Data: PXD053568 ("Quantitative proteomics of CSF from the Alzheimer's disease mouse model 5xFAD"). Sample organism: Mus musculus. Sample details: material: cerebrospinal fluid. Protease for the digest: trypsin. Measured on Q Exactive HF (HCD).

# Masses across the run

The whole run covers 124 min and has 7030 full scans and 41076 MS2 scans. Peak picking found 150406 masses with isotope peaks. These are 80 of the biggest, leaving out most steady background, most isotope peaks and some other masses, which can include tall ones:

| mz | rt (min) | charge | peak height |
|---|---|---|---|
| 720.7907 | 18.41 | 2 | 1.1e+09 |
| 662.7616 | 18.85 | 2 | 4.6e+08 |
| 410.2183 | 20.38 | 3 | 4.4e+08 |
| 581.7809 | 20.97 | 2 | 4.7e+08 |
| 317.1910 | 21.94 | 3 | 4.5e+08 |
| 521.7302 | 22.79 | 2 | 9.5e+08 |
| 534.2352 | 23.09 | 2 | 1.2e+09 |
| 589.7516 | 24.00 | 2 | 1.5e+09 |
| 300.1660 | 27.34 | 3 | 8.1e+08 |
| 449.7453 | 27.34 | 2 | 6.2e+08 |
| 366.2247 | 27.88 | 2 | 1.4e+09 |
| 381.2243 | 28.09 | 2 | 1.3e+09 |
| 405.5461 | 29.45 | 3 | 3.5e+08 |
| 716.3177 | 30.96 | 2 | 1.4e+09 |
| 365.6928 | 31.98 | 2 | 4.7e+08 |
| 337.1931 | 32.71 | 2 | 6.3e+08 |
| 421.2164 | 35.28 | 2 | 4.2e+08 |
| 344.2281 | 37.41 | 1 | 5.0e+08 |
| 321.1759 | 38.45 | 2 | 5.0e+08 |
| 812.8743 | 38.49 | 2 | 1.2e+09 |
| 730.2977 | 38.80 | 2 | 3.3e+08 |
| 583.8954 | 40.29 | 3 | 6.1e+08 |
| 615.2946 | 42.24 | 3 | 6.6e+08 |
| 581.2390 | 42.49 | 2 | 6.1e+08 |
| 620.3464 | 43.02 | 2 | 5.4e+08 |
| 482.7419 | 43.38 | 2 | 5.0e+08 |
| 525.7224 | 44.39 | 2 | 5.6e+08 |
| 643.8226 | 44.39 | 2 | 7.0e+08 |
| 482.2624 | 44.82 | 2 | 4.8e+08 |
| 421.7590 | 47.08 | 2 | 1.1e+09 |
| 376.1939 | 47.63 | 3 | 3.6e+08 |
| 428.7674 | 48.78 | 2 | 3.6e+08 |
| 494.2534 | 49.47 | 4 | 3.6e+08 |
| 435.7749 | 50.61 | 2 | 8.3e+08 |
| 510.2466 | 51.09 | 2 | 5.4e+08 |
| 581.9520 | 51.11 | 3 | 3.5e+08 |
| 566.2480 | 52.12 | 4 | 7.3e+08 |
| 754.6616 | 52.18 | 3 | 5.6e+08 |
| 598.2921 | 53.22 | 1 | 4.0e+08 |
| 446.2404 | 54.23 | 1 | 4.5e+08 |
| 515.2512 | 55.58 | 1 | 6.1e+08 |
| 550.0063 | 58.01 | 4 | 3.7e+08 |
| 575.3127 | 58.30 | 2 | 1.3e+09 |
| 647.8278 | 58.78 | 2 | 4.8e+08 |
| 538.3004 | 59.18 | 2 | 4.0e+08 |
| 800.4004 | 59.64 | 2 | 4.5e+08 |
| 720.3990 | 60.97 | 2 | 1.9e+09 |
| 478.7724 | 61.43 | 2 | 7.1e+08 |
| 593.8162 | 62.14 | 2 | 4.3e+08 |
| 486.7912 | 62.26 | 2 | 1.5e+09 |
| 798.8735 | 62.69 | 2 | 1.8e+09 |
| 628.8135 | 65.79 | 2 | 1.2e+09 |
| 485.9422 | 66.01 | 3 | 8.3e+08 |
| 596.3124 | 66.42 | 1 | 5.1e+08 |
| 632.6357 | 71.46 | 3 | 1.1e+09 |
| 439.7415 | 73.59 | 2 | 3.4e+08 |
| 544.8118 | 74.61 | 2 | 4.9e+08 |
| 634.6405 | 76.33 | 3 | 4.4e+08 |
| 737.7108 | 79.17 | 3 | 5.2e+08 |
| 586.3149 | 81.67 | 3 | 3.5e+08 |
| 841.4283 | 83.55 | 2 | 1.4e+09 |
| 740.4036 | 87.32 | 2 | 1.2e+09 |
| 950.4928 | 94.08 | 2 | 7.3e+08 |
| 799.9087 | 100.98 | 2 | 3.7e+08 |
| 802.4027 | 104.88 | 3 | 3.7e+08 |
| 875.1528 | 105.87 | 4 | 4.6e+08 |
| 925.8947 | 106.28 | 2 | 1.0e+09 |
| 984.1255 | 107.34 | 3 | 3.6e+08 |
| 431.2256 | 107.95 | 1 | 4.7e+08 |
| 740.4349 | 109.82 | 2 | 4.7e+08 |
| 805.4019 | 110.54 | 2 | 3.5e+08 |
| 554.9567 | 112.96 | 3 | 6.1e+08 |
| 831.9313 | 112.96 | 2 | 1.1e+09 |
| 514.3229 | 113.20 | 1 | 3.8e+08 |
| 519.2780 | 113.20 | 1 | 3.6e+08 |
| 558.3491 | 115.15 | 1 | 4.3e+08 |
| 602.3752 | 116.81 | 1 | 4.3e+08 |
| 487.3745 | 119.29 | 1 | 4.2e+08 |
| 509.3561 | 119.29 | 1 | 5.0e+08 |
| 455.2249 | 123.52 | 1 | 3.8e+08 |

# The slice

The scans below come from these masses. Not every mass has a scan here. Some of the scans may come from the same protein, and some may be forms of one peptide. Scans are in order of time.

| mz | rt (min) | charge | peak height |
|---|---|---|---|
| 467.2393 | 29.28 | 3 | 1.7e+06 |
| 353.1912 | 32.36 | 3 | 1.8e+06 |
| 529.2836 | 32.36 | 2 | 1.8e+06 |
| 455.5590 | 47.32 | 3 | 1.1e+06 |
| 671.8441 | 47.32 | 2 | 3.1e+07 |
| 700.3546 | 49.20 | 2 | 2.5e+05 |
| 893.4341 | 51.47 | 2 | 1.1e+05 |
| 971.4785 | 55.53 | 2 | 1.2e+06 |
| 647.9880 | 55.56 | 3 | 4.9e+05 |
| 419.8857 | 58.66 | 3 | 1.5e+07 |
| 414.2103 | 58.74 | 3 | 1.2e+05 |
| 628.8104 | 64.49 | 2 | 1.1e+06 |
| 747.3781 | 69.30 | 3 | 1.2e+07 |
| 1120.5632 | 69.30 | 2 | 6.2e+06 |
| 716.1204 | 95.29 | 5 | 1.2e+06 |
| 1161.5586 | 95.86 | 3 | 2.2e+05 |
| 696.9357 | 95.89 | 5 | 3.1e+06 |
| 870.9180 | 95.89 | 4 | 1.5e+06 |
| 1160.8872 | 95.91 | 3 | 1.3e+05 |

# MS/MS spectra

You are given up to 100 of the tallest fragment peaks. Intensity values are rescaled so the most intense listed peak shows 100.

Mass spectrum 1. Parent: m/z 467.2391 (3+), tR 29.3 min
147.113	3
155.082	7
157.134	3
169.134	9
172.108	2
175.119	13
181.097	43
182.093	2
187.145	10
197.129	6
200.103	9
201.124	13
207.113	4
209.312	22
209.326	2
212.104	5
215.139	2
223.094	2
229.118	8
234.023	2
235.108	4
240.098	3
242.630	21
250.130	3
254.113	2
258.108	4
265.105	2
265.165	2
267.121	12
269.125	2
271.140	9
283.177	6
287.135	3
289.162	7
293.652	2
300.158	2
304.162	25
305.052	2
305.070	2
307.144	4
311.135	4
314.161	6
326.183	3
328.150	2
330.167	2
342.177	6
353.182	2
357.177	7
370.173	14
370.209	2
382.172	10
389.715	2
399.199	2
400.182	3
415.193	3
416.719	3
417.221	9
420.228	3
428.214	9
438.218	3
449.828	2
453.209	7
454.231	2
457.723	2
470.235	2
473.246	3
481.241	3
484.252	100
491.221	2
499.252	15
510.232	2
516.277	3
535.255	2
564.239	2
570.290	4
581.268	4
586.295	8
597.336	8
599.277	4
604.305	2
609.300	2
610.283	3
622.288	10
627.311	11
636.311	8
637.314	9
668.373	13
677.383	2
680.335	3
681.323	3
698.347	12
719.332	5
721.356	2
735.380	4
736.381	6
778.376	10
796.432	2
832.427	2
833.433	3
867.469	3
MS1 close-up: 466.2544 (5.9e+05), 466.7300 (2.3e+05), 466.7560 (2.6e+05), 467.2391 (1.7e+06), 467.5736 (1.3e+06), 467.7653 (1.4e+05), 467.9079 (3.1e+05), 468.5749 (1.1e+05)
Interpretation: VEQAAQAIPM[Carbamidomethyl]ER (70%)
Annotation: 175.119 (y1), 201.124 (a2), 229.118 (b2), 271.140 (internal QAA), 287.135 (y2-NH3), 304.162 (y2), 342.177 (internal AAQA), 357.177 (b3), 399.199 (internal QAAQ), 400.182 (internal EQAA), 428.214 (b4), 481.241 (b5-H2O), 499.252 (b5), 586.295 (y10++), 609.300 (b6-H2O), 610.283 (b6-NH3), 627.311 (b6), 680.335 (b7-H2O), 681.323 (b7-NH3), 698.347 (b7)

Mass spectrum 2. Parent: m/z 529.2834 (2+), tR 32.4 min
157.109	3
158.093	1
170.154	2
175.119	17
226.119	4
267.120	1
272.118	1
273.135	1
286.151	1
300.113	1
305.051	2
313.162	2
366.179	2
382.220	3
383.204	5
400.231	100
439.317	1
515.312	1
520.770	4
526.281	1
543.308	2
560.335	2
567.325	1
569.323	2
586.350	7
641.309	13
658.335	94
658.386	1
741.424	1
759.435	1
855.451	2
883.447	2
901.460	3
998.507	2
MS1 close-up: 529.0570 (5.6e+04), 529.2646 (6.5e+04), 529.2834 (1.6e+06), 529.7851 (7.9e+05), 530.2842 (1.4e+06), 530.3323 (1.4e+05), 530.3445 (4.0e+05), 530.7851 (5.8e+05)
Interpretation: RC[Carbamidomethyl]LLDPQR (99%)
Annotation: 157.109 (y1-H2O), 158.093 (y1-NH3), 175.119 (y1), 226.119 (internal PQ), 286.151 (y2-NH3), 300.113 (b2-NH3), 382.220 (y3-H2O), 383.204 (y3-NH3), 400.231 (y3), 515.312 (a4), 520.770 (parent-NH3++), 526.281 (b4-NH3), 543.308 (b4), 641.309 (b5-NH3), 658.335 (b5), 741.424 (y6), 855.451 (a7), 883.447 (b7), 901.460 (y7)

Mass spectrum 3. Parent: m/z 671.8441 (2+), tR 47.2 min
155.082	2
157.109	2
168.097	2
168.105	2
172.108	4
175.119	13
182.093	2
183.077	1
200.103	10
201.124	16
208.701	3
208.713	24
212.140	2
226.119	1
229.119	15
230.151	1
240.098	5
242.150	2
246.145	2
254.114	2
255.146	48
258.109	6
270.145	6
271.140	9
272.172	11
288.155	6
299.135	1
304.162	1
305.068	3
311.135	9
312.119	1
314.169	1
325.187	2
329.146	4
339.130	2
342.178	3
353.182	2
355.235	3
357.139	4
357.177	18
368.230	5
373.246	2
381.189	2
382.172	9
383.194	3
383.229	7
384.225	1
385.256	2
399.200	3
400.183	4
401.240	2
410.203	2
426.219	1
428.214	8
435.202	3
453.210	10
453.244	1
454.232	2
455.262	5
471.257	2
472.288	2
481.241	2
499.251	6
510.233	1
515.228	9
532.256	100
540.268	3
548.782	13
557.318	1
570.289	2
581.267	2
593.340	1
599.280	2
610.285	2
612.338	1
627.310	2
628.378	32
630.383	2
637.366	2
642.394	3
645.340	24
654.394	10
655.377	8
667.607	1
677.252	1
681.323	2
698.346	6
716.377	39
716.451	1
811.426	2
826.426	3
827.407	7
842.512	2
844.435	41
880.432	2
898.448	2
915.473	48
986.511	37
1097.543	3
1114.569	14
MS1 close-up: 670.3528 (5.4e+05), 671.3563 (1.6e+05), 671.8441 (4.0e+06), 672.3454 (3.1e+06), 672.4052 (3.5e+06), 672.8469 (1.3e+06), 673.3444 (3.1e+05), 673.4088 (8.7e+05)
Interpretation: VEQAAQAIPMER (99%)
Annotation: 157.109 (y1-H2O), 172.108 (internal QA-CO), 175.119 (y1), 200.103 (internal QA), 201.124 (a2), 229.119 (b2), 240.098 (internal EQ-H2O), 258.109 (internal EQ), 271.140 (internal QAA), 304.162 (y2), 311.135 (internal EQA-H2O), 329.146 (internal EQA), 342.178 (internal AAQA), 357.177 (b3), 384.225 (internal AQAI), 399.200 (internal QAAQ), 400.183 (internal EQAA), 410.203 (b4-H2O), 428.214 (b4), 435.202 (y3), 471.257 (a5), 481.241 (b5-H2O), 499.251 (b5), 515.228 (y4-NH3), 532.256 (y4), 548.782 (y10-H2O++), 610.285 (b6-NH3), 627.310 (b6), 645.340 (y5), 681.323 (b7-NH3), 698.346 (b7), 716.377 (y6), 811.426 (b8), 826.426 (y7-H2O), 827.407 (y7-NH3), 844.435 (y7), 898.448 (y8-NH3), 915.473 (y8), 986.511 (y9), 1097.543 (y10-NH3), 1114.569 (y10)

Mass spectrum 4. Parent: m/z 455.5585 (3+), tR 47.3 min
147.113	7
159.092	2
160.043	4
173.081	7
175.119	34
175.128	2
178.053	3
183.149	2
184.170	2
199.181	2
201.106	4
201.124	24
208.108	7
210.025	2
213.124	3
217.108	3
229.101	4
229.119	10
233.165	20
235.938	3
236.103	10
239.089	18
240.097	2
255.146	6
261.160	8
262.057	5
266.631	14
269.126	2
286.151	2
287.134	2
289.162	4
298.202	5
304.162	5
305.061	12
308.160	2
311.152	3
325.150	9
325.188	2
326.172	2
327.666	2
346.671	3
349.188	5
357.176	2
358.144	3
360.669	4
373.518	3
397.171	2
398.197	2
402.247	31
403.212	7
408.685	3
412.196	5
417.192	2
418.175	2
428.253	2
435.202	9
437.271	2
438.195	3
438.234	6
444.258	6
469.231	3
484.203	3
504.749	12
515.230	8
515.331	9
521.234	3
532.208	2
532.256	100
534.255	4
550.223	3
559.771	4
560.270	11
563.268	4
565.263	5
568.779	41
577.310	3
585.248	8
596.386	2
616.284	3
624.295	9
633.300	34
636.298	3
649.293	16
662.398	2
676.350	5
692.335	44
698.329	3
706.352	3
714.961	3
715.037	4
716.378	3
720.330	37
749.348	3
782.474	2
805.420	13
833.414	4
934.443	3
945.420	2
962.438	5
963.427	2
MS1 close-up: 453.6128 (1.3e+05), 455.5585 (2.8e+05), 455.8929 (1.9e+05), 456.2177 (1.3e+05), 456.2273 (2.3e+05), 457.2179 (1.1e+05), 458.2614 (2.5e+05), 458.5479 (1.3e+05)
Interpretation: unassigned

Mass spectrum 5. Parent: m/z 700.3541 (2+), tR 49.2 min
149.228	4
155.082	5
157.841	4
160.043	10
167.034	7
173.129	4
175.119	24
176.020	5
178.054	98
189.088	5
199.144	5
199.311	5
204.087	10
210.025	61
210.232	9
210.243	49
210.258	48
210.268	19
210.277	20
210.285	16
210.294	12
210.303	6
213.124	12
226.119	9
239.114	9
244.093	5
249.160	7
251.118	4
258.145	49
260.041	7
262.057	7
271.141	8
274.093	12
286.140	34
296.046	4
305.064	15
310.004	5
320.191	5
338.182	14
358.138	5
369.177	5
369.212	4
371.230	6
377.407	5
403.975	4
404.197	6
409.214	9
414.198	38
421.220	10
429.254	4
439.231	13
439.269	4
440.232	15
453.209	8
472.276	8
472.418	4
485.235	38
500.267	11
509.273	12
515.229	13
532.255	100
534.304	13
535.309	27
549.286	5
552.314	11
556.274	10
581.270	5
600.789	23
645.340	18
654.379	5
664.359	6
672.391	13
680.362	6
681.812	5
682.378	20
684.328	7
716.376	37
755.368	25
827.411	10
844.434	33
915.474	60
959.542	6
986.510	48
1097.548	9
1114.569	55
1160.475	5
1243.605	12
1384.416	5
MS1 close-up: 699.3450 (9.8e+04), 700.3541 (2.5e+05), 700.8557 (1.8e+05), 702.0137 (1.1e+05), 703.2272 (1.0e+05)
Against scan 3, the neutral mass is about 57.02 Da heavier. The peaks in common include that scan's y1, y4, y5, y6, y7, y8, y9 and y10. Moved by the same mass: scan 3's b2 to 286.140, b3 to 414.198, b4 to 485.235, b5 to 556.274, b6 to 684.328.
Interpretation: [Carbamidomethyl]-VEQAAQAIPMER (85%)
Annotation: 175.119 (y1), 258.145 (a2), 271.141 (internal QAA), 286.140 (b2), 414.198 (b3), 485.235 (b4), 515.229 (y4-NH3), 532.255 (y4), 556.274 (b5), 645.340 (y5), 684.328 (b6), 716.376 (y6), 755.368 (b7), 827.411 (y7-NH3), 844.434 (y7), 915.474 (y8), 986.510 (y9), 1097.548 (y10-NH3), 1114.569 (y10), 1243.605 (y11)

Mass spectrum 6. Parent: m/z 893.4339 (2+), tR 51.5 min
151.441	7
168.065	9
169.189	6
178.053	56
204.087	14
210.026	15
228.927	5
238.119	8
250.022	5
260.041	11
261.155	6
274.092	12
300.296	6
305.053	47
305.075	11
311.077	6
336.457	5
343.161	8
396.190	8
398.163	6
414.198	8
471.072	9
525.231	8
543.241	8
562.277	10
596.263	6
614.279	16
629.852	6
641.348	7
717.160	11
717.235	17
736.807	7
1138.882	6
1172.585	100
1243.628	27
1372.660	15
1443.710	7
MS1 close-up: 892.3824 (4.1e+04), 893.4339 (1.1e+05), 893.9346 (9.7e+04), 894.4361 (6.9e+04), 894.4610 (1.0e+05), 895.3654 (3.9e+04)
Interpretation: SPSAAEAPGSAQVAGLC[Carbamidomethyl]GR (90%)
Annotation: 343.161 (b4), 396.190 (b5-H2O), 414.198 (b5), 525.231 (b6-H2O), 543.241 (b6), 562.277 (y5), 596.263 (b7-H2O), 614.279 (b7), 1172.585 (y12), 1243.628 (y13), 1372.660 (y14), 1443.710 (y15)

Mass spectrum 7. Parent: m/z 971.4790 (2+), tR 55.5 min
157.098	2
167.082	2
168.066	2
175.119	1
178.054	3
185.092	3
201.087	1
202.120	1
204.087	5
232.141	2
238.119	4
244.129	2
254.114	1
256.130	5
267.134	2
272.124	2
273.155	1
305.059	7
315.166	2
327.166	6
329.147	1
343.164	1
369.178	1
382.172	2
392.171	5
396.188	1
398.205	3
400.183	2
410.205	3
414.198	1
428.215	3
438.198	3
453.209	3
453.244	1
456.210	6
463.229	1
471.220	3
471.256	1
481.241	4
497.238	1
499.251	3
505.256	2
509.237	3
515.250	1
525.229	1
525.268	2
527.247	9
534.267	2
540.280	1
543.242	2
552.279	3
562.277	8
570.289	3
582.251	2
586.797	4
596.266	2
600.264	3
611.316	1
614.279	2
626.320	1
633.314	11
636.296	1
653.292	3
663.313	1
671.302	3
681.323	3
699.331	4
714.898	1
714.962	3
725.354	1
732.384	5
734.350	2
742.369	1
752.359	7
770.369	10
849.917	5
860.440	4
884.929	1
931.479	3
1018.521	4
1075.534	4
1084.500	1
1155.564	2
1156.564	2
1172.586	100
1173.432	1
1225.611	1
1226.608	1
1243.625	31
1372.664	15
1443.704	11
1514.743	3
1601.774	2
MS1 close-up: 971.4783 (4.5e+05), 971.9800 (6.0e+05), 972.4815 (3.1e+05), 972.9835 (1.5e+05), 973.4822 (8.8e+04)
Relative to scan 6, this peptide measures about 156.09 Da heavier. Shared peaks include scan 6's y5, y12, y13, y14 and y15. Shifted by that mass: that scan's b4 to 499.251 (b6 here), b5 to 570.289 (b7 here), b6 to 699.331 (b8 here), b7 to 770.369 (b9 here).
Interpretation: VGSPSAAEAPGSAQVAGLC[Carbamidomethyl]GR (99%)
Annotation: 157.098 (b2), 167.082 (internal SP-H2O), 175.119 (y1), 185.092 (internal SP), 201.087 (internal AE), 232.141 (y2), 238.119 (internal PSA-H2O), 244.129 (b3), 254.114 (internal SPS-H2O), 256.130 (internal PSA), 272.124 (internal SPS), 327.166 (internal PSAA), 329.147 (internal GSPS), 343.164 (internal SPSA), 369.178 (internal AEAP), 392.171 (y3), 410.205 (b5-H2O), 428.215 (b5), 456.210 (internal PSAAE), 471.256 (a6), 481.241 (b6-H2O), 499.251 (b6), 505.256 (y4), 527.247 (internal PSAAEA), 540.280 (internal PGSAQV), 552.279 (b7-H2O), 562.277 (y5), 570.289 (b7), 586.797 (y12++), 633.314 (y6), 681.323 (b8-H2O), 699.331 (b8), 732.384 (y7), 742.369 (a9), 752.359 (b9-H2O), 770.369 (b9), 849.917 (y18++), 860.440 (y8), 931.479 (y9), 1018.521 (y10), 1075.534 (y11), 1155.564 (y12-NH3), 1156.564 (y12-NH3 iso1), 1172.586 (y12), 1225.611 (y13-H2O), 1226.608 (y13-H2O iso1), 1243.625 (y13), 1372.664 (y14), 1443.704 (y15), 1514.743 (y16), 1601.774 (y17)

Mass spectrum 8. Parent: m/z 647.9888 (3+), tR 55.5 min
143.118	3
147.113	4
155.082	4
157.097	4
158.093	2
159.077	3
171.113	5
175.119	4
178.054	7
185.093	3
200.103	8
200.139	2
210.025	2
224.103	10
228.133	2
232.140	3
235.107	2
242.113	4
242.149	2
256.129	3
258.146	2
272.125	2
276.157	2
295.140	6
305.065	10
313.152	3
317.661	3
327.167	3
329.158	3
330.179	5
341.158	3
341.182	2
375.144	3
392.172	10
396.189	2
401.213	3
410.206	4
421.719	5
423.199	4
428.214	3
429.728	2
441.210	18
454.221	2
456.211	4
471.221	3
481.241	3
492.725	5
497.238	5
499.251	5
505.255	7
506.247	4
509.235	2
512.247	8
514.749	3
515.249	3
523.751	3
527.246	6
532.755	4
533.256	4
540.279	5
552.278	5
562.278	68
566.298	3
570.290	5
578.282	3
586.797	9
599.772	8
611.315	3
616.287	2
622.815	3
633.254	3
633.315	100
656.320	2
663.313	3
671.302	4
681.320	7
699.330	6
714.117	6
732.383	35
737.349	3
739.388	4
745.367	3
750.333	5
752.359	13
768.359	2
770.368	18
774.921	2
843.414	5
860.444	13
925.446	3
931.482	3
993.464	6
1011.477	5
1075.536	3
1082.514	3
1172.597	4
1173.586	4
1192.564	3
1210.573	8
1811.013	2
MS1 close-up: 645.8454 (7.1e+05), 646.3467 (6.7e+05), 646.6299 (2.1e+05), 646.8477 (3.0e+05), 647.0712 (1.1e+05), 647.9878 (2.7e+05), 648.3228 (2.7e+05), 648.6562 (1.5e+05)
The same neutral mass as scan 7, in a different charge state and at about the same time. The peaks in common include scan 7's y5, y6, y7, y8, y9, y11, y12 and y12++.
Interpretation: VGSPSAAEAPGSAQVAGLC[Carbamidomethyl]GR (99%)
Annotation: 143.118 (internal VA-CO), 155.082 (internal PG), 157.097 (b2), 158.093 (y1-NH3), 159.077 (internal SA), 171.113 (internal VA), 175.119 (y1), 185.093 (internal SP), 200.103 (internal AQ), 200.139 (internal QV-CO), 224.103 (internal GSP-H2O), 228.133 (internal QV), 232.140 (y2), 242.113 (internal GSP), 242.149 (internal AGL), 256.129 (internal PSA), 272.125 (internal SPS), 313.152 (internal APGS), 327.167 (internal PSAA), 341.182 (b4), 375.144 (y3-NH3), 392.172 (y3), 410.206 (b5-H2O), 428.214 (b5), 441.210 (internal PGSAQ), 456.211 (internal PSAAE), 481.241 (b6-H2O), 499.251 (b6), 505.255 (y4), 527.246 (internal PSAAEA), 540.279 (internal PGSAQV), 552.278 (b7-H2O), 562.278 (y5), 570.290 (b7), 578.282 (y12-NH3++), 586.797 (y12++), 616.287 (y6-NH3), 633.315 (y6), 681.320 (b8-H2O), 699.330 (b8), 732.383 (y7), 752.359 (b9-H2O), 770.368 (b9), 843.414 (y8-NH3), 860.444 (y8), 931.482 (y9), 993.464 (b12-H2O), 1011.477 (b12), 1075.536 (y11), 1082.514 (b13), 1172.597 (y12), 1192.564 (b14-H2O), 1210.573 (b14)

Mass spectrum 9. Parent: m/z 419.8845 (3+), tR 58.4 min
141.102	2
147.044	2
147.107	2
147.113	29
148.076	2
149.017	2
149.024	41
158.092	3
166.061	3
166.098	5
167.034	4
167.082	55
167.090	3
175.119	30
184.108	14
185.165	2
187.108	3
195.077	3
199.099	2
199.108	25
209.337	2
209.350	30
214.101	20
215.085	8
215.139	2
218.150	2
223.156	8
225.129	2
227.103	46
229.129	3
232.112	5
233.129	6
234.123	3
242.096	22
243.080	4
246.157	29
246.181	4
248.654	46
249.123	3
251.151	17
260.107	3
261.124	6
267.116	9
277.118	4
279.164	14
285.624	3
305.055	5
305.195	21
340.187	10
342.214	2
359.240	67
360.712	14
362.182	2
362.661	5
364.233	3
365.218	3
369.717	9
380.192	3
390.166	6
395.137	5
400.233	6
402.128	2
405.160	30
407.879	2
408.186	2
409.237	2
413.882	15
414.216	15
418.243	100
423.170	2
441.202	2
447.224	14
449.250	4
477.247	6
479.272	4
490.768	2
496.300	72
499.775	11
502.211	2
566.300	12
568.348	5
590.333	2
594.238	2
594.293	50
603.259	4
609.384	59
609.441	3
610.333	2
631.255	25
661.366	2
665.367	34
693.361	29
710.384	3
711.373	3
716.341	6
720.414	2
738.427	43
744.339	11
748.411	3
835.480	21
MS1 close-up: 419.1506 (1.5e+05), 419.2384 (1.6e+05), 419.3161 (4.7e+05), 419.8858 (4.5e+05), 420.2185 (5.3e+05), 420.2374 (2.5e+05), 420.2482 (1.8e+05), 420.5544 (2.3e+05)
Interpretation: QMYPELHIAR (99%)
Annotation: 158.092 (y1-NH3), 175.119 (y1), 199.108 (internal PE-CO), 223.156 (internal LH-CO), 227.103 (internal PE), 229.129 (y2-NH3), 232.112 (a2), 233.129 (internal YP-CO), 242.096 (b2-H2O), 243.080 (b2-NH3), 246.157 (y2), 248.654 (y4++), 251.151 (internal LH), 260.107 (b2), 261.124 (internal YP), 279.164 (y7+++), 305.195 (y5++), 340.187 (internal PEL), 342.214 (y3-NH3), 359.240 (y3), 360.712 (y6-H2O++), 362.182 (internal ELH-H2O), 364.233 (internal LHI), 369.717 (y6++), 380.192 (internal ELH), 390.166 (internal YPE), 405.160 (b3-H2O), 409.237 (y7-H2O++), 413.882 (parent-H2O+++), 414.216 (parent-H2O+++ iso1), 418.243 (y7++), 423.170 (b3), 441.202 (b7-H2O++), 477.247 (internal PELH), 479.272 (y4-NH3), 490.768 (y8-H2O++), 496.300 (y4), 499.775 (y8++), 502.211 (b4-H2O), 590.333 (internal PELHI), 609.384 (y5), 631.255 (b5-H2O), 661.366 (internal PELHIA), 720.414 (y6-H2O), 738.427 (y6), 744.339 (b6-H2O), 835.480 (y7)

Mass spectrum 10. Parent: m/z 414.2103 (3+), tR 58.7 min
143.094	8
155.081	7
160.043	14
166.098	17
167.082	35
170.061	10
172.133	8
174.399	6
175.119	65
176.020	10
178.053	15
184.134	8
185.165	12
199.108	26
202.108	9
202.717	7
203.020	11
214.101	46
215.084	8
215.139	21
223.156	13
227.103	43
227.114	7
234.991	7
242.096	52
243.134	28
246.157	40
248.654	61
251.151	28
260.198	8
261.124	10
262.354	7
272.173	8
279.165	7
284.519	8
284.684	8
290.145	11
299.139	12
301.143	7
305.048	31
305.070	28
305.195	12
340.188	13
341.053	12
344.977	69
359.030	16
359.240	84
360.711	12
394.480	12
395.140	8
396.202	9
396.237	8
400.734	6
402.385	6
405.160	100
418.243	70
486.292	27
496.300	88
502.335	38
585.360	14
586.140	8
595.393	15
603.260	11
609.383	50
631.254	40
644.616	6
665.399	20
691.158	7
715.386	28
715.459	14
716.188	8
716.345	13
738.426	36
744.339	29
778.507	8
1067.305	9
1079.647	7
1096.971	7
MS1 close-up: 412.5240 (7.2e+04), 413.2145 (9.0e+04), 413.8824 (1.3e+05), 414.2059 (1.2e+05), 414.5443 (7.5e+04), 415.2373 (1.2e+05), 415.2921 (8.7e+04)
Against scan 9, this peptide measures about 17.02 Da lighter. The peaks in common include that scan's y3, y4, y4++, y5, y5++, y6, y7++ and y7+++.
Interpretation: [Gln->pyro-Glu]-QMYPELHIAR (99%)
Annotation: 175.119 (y1), 215.084 (a2), 246.157 (y2), 248.654 (y4++), 279.165 (y7+++), 305.195 (y5++), 340.188 (internal PEL), 359.240 (y3), 360.711 (y6-H2O++), 418.243 (y7++), 496.300 (y4), 609.383 (y5), 738.426 (y6)

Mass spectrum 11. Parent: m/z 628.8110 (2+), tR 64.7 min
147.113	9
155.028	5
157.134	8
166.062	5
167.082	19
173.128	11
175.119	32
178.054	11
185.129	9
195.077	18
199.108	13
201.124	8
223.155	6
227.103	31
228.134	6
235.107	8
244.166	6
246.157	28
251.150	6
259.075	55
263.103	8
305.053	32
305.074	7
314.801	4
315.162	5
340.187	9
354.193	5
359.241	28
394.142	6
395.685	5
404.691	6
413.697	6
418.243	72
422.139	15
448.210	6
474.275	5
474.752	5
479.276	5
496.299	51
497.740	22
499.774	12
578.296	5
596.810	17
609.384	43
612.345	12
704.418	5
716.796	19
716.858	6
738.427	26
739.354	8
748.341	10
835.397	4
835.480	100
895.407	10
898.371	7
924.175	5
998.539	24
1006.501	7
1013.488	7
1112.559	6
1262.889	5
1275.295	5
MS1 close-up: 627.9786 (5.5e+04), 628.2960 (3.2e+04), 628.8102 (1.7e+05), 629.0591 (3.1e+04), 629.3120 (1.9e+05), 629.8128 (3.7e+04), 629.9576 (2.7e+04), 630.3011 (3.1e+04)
Compared with scan 10, this peptide measures about 16.00 Da heavier. Shared peaks include scan 10's y1, y2, y3, y4, y5, y6 and y7++.
Interpretation: [Gln->pyro-Glu]-QM[Oxidation]YPELHIAR (99%)
Annotation: 157.134 (internal IA-CO), 175.119 (y1), 185.129 (internal IA), 195.077 (b2-CH4SO), 199.108 (internal PE-CO), 223.155 (internal LH-CO), 227.103 (internal PE), 246.157 (y2), 251.150 (internal LH), 259.075 (b2), 340.187 (internal PEL), 359.241 (y3), 394.142 (a3), 418.243 (y7++), 422.139 (b3), 479.276 (y4-NH3), 496.299 (y4), 499.774 (y8++), 596.810 (parent-CH4SO++), 609.384 (y5), 738.427 (y6), 835.480 (y7), 898.371 (b7), 998.539 (y8)

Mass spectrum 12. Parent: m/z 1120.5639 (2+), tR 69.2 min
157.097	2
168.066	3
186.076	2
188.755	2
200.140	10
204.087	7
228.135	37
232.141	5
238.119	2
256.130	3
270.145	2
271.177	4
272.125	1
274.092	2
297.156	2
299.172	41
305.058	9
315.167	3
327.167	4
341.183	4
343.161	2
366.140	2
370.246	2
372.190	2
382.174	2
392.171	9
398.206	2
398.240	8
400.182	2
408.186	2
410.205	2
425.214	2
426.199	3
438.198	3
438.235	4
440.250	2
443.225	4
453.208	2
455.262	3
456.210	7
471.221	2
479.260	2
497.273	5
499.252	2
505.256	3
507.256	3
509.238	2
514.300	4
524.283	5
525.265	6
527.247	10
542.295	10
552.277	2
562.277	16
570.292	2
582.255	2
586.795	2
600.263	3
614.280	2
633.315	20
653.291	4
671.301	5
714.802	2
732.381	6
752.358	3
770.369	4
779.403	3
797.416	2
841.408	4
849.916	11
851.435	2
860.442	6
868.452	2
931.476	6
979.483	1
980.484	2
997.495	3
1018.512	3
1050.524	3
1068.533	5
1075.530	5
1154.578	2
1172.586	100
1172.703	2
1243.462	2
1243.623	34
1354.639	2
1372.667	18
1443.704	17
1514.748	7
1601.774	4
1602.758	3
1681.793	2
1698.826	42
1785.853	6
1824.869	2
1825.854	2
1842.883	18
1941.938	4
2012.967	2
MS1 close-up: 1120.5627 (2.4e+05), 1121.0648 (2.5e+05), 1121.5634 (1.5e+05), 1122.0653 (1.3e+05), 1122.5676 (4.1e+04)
Compared with scan 8, this peptide measures about 298.17 Da heavier. Recurring here: scan 8's y5, y6, y7, y8, y9, y11, y12 and y12++. Moved by the same mass: that scan's b2 to 455.262 (b5 here), b6 to 797.416 (b9 here), b7 to 868.452 (b10 here), b8 to 997.495 (b11 here), b9 to 1068.533 (b12 here).
Interpretation: NLAVGSPSAAEAPGSAQVAGLC[Carbamidomethyl]GR (99%)
Annotation: 157.097 (internal VG), 200.140 (a2), 228.135 (b2), 232.141 (y2), 238.119 (internal PSA-H2O), 256.130 (internal PSA), 271.177 (a3), 272.125 (internal SPS), 299.172 (b3), 315.167 (internal AVGS), 327.167 (internal PSAA), 341.183 (internal VGSP), 343.161 (internal SPSA), 370.246 (a4), 392.171 (y3), 398.240 (b4), 438.235 (b5-NH3), 455.262 (b5), 456.210 (internal PSAAE), 505.256 (y4), 514.300 (a6), 524.283 (b6-H2O), 525.265 (b6-NH3), 527.247 (internal PSAAEA), 542.295 (b6), 562.277 (y5), 586.795 (y12++), 633.315 (y6), 732.381 (y7), 779.403 (b9-H2O), 797.416 (b9), 841.408 (y18-NH3++), 849.916 (y18++), 851.435 (b10-NH3), 860.442 (y8), 868.452 (b10), 931.476 (y9), 979.483 (b11-H2O), 997.495 (b11), 1018.512 (y10), 1050.524 (b12-H2O), 1068.533 (b12), 1075.530 (y11), 1154.578 (y12-H2O), 1172.586 (y12), 1243.623 (y13), 1372.667 (y14), 1443.704 (y15), 1514.748 (y16), 1601.774 (y17), 1681.793 (y18-NH3), 1698.826 (y18), 1785.853 (y19), 1824.869 (y20-H2O), 1825.854 (y20-NH3), 1842.883 (y20), 1941.938 (y21)

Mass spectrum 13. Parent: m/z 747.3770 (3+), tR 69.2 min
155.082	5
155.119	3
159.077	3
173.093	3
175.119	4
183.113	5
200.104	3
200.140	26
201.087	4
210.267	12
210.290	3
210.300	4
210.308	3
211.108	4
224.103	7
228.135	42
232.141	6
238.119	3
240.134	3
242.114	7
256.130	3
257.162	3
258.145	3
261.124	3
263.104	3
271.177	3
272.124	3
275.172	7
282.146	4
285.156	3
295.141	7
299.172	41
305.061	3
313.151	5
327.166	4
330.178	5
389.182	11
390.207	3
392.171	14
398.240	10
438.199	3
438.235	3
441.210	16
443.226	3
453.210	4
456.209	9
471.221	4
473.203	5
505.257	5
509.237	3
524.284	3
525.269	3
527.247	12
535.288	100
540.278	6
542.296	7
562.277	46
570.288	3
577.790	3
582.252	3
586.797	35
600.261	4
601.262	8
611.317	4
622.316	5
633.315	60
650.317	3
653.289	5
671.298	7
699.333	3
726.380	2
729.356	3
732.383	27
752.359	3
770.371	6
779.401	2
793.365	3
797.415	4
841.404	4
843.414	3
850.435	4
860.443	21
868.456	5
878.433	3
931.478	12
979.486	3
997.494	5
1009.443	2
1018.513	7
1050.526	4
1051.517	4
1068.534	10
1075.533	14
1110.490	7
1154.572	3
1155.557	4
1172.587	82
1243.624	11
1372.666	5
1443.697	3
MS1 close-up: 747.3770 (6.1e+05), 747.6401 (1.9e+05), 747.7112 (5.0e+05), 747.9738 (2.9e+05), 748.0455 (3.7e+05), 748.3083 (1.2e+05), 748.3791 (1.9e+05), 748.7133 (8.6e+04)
The same neutral mass as scan 12, at another charge and at about the same time. Recurring here: that scan's y9, y10, y11, y12, y12++, y13, y14 and y15.
Interpretation: NLAVGSPSAAEAPGSAQVAGLC[Carbamidomethyl]GR (99%)
Annotation: 155.082 (internal PG), 159.077 (internal SA), 173.093 (internal AE-CO), 175.119 (y1), 200.104 (internal AQ), 200.140 (a2), 201.087 (internal AE), 211.108 (b2-NH3), 224.103 (internal GSP-H2O), 228.135 (b2), 232.141 (y2), 238.119 (internal PSA-H2O), 242.114 (internal GSP), 256.130 (internal PSA), 271.177 (a3), 272.124 (internal SPS), 282.146 (b3-NH3), 299.172 (b3), 313.151 (internal APGS), 327.166 (internal PSAA), 392.171 (y3), 398.240 (b4), 438.235 (b5-NH3), 441.210 (internal PGSAQ), 456.209 (internal PSAAE), 505.257 (y4), 524.284 (b6-H2O), 525.269 (b6-NH3), 527.247 (internal PSAAEA), 540.278 (internal PGSAQV), 542.296 (b6), 562.277 (y5), 577.790 (y12-H2O++), 586.797 (y12++), 622.316 (y13++), 633.315 (y6), 726.380 (b8), 732.383 (y7), 779.401 (b9-H2O), 797.415 (b9), 841.404 (y18-NH3++), 843.414 (y8-NH3), 860.443 (y8), 868.456 (b10), 931.478 (y9), 979.486 (b11-H2O), 997.494 (b11), 1018.513 (y10), 1050.526 (b12-H2O), 1051.517 (b12-NH3), 1068.534 (b12), 1075.533 (y11), 1154.572 (y12-H2O), 1155.557 (y12-NH3), 1172.587 (y12), 1243.624 (y13), 1372.666 (y14), 1443.697 (y15)

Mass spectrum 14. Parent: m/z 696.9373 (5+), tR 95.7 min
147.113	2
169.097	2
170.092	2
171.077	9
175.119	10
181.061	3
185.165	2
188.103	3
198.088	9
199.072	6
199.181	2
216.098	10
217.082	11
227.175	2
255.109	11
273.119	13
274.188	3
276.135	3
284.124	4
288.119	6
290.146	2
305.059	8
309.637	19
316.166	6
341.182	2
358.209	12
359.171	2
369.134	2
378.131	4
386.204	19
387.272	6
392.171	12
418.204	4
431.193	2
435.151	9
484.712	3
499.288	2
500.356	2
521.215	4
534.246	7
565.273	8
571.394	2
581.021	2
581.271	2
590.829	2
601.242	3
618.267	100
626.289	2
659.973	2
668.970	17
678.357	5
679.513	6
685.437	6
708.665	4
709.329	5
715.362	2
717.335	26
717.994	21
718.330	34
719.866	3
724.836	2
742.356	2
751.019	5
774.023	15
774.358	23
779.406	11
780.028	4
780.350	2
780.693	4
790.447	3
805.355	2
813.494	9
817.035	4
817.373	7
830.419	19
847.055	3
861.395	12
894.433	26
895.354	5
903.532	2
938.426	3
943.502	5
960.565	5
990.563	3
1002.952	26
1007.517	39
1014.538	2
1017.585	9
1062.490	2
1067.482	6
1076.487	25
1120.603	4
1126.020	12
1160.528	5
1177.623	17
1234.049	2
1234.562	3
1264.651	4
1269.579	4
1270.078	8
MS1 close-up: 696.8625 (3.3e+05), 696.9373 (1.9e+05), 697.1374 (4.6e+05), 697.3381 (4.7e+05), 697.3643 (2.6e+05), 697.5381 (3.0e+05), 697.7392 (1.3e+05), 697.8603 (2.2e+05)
Interpretation: C[Carbamidomethyl]AHPHHEVVPFHC[Carbamidomethyl]LPGEFVSEALLVPEGC[Carbamidomethyl]R (99%)
Annotation: 175.119 (y1), 199.072 (internal SE-H2O), 199.181 (internal LL-CO), 217.082 (internal SE), 227.175 (internal LL), 284.124 (internal PGE), 288.119 (internal SEA), 309.637 (y5++), 359.171 (y6++), 369.134 (b3), 392.171 (y3), 431.193 (internal PGEF), 484.712 (b8++), 521.215 (y4), 534.246 (b9++), 601.242 (y5-NH3), 618.267 (y5), 668.970 (b17+++), 717.335 (y6), 717.994 (b18+++), 718.330 (b18+++ iso1), 724.836 (b12++), 751.019 (b19+++), 780.028 (b20+++), 830.419 (y7), 861.395 (b14++), 938.426 (b16++), 943.502 (y8), 1002.952 (b17++), 1014.538 (y9), 1067.482 (b9), 1076.487 (b18++), 1126.020 (b19++), 1160.528 (b20-H2O++), 1234.049 (b21++), 1234.562 (b21++ iso1), 1269.579 (b22++), 1270.078 (b22++ iso1)

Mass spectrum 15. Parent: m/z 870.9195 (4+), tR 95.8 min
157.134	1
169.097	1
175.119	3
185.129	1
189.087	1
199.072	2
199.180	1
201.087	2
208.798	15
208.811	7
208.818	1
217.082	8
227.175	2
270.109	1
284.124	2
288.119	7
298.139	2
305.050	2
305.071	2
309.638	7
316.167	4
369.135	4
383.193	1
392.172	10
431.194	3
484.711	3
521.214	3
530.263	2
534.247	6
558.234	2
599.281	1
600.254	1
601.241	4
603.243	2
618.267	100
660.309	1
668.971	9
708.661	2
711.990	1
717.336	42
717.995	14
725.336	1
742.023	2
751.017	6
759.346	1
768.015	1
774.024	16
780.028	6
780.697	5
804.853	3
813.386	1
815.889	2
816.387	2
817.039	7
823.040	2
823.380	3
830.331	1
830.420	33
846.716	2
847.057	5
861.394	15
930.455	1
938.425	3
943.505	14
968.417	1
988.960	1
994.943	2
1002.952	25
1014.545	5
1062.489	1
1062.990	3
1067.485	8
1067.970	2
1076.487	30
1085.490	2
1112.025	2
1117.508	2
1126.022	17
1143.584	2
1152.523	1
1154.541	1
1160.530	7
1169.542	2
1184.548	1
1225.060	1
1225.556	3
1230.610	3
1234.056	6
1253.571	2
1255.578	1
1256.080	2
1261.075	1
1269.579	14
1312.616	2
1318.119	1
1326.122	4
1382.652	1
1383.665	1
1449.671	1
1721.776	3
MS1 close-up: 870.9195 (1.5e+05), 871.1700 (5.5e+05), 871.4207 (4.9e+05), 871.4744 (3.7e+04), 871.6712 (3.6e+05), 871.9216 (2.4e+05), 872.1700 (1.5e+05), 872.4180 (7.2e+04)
The same neutral mass as scan 14, in a different charge state and at about the same time. Shared peaks include scan 14's y3, y4, y5, y5++, y6, y7, y8 and y9.
Interpretation: C[Carbamidomethyl]AHPHHEVVPFHC[Carbamidomethyl]LPGEFVSEALLVPEGC[Carbamidomethyl]R (99%)
Annotation: 157.134 (internal AL-CO), 175.119 (y1), 185.129 (internal AL), 189.087 (internal SE-CO), 199.072 (internal SE-H2O), 199.180 (internal LL-CO), 201.087 (internal EA), 217.082 (internal SE), 227.175 (internal LL), 270.109 (internal SEA-H2O), 284.124 (internal PGE), 288.119 (internal SEA), 309.638 (y5++), 369.135 (b3), 383.193 (internal VPEG), 392.172 (y3), 431.194 (internal PGEF), 484.711 (b8++), 521.214 (y4), 530.263 (internal PGEFV), 534.247 (b9++), 600.254 (y5-H2O), 601.241 (y5-NH3), 603.243 (b5), 618.267 (y5), 668.971 (b17+++), 717.336 (y6), 717.995 (b18+++), 751.017 (b19+++), 780.028 (b20+++), 804.853 (b13++), 813.386 (y7-NH3), 823.040 (b21+++), 823.380 (b21+++ iso1), 830.420 (y7), 846.716 (b22+++), 847.057 (b22+++ iso1), 861.394 (b14++), 938.425 (b16++), 943.505 (y8), 968.417 (b8), 1002.952 (b17++), 1014.545 (y9), 1067.485 (b9), 1076.487 (b18++), 1126.022 (b19++), 1143.584 (y10), 1160.530 (b20-H2O++), 1169.542 (b20++), 1225.060 (b21-H2O++), 1225.556 (b21-H2O++ iso1), 1230.610 (y11), 1234.056 (b21++), 1269.579 (b22++), 1326.122 (b23++), 1382.652 (b24++), 1721.776 (b14)

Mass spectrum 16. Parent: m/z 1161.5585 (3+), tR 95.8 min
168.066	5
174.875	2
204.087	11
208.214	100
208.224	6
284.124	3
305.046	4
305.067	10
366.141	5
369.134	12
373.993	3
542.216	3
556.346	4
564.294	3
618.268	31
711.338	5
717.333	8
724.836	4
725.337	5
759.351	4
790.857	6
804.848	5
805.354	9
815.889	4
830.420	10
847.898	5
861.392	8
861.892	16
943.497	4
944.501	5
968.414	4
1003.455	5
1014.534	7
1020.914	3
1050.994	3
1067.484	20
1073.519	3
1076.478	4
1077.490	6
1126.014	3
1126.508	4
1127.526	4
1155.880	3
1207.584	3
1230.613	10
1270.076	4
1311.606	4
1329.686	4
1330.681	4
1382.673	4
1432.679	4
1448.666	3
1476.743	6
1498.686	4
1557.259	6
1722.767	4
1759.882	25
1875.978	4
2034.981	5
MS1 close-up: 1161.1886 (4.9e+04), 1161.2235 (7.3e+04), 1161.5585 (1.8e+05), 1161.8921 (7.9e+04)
Interpretation: C[Carbamidomethyl]AHPHHEVVPFHC[Carbamidomethyl]LPGEFVSEALLVPEGC[Carbamidomethyl]R via the M+2 peak (99%)
Annotation: 284.124 (internal PGE), 369.134 (b3), 542.216 (internal PFHC[Carbamidomethyl]), 618.268 (y5), 717.333 (y6), 724.836 (b12++), 725.337 (b12++ iso1), 804.848 (b13++), 805.354 (b13++ iso1), 830.420 (y7), 861.392 (b14++), 861.892 (b14++ iso1), 943.497 (y8), 944.501 (y8 iso1), 968.414 (b8), 1014.534 (y9), 1067.484 (b9), 1076.478 (b18++), 1126.014 (b19++), 1126.508 (b19++ iso1), 1207.584 (y21++), 1230.613 (y11), 1311.606 (b11), 1329.686 (y12), 1330.681 (y12 iso1), 1382.673 (b24++), 1448.666 (b12), 1476.743 (y13), 1759.882 (y16)

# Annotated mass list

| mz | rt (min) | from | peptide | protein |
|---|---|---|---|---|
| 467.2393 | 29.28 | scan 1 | VEQAAQAIPM[Carbamidomethyl]ER (uncertain) | Aplp1, if the peptide is right |
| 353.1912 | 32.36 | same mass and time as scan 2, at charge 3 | RC[Carbamidomethyl]LLDPQR | Aplp1 |
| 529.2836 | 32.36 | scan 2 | RC[Carbamidomethyl]LLDPQR | Aplp1 |
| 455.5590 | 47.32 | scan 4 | unknown | - |
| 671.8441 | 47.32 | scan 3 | VEQAAQAIPMER | Aplp1 |
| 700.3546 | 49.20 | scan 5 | [Carbamidomethyl]-VEQAAQAIPMER | Aplp1 |
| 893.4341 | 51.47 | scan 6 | SPSAAEAPGSAQVAGLC[Carbamidomethyl]GR | Aplp1 |
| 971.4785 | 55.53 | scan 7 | VGSPSAAEAPGSAQVAGLC[Carbamidomethyl]GR | Aplp1 |
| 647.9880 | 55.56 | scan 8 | VGSPSAAEAPGSAQVAGLC[Carbamidomethyl]GR | Aplp1 |
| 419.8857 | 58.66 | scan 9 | QMYPELHIAR | Aplp1 |
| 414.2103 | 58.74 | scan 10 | [Gln->pyro-Glu]-QMYPELHIAR | Aplp1 |
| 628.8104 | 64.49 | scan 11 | [Gln->pyro-Glu]-QM[Oxidation]YPELHIAR | Aplp1 |
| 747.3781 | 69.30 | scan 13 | NLAVGSPSAAEAPGSAQVAGLC[Carbamidomethyl]GR | Aplp1 |
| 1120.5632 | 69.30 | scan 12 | NLAVGSPSAAEAPGSAQVAGLC[Carbamidomethyl]GR | Aplp1 |
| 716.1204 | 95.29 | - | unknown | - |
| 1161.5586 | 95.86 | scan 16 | C[Carbamidomethyl]AHPHHEVVPFHC[Carbamidomethyl]LPGEFVSEALLVPEGC[Carbamidomethyl]R via the M+2 peak | Aplp1 |
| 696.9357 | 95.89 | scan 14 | C[Carbamidomethyl]AHPHHEVVPFHC[Carbamidomethyl]LPGEFVSEALLVPEGC[Carbamidomethyl]R | Aplp1 |
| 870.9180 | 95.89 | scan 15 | C[Carbamidomethyl]AHPHHEVVPFHC[Carbamidomethyl]LPGEFVSEALLVPEGC[Carbamidomethyl]R | Aplp1 |
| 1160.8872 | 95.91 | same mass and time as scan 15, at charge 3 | C[Carbamidomethyl]AHPHHEVVPFHC[Carbamidomethyl]LPGEFVSEALLVPEGC[Carbamidomethyl]R | Aplp1 |

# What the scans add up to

- Scans 2, 3, 5, 6, 7, 8, 9, 10, 11, 12, 13, 14, 15 and 16: 7 peptides of Amyloid beta precursor like protein 1 (Aplp1, Q03157). These scans cover residues 39-62, 83-90, 97-118 and 128-157 of its 654 residues. Scan 1 may belong here too.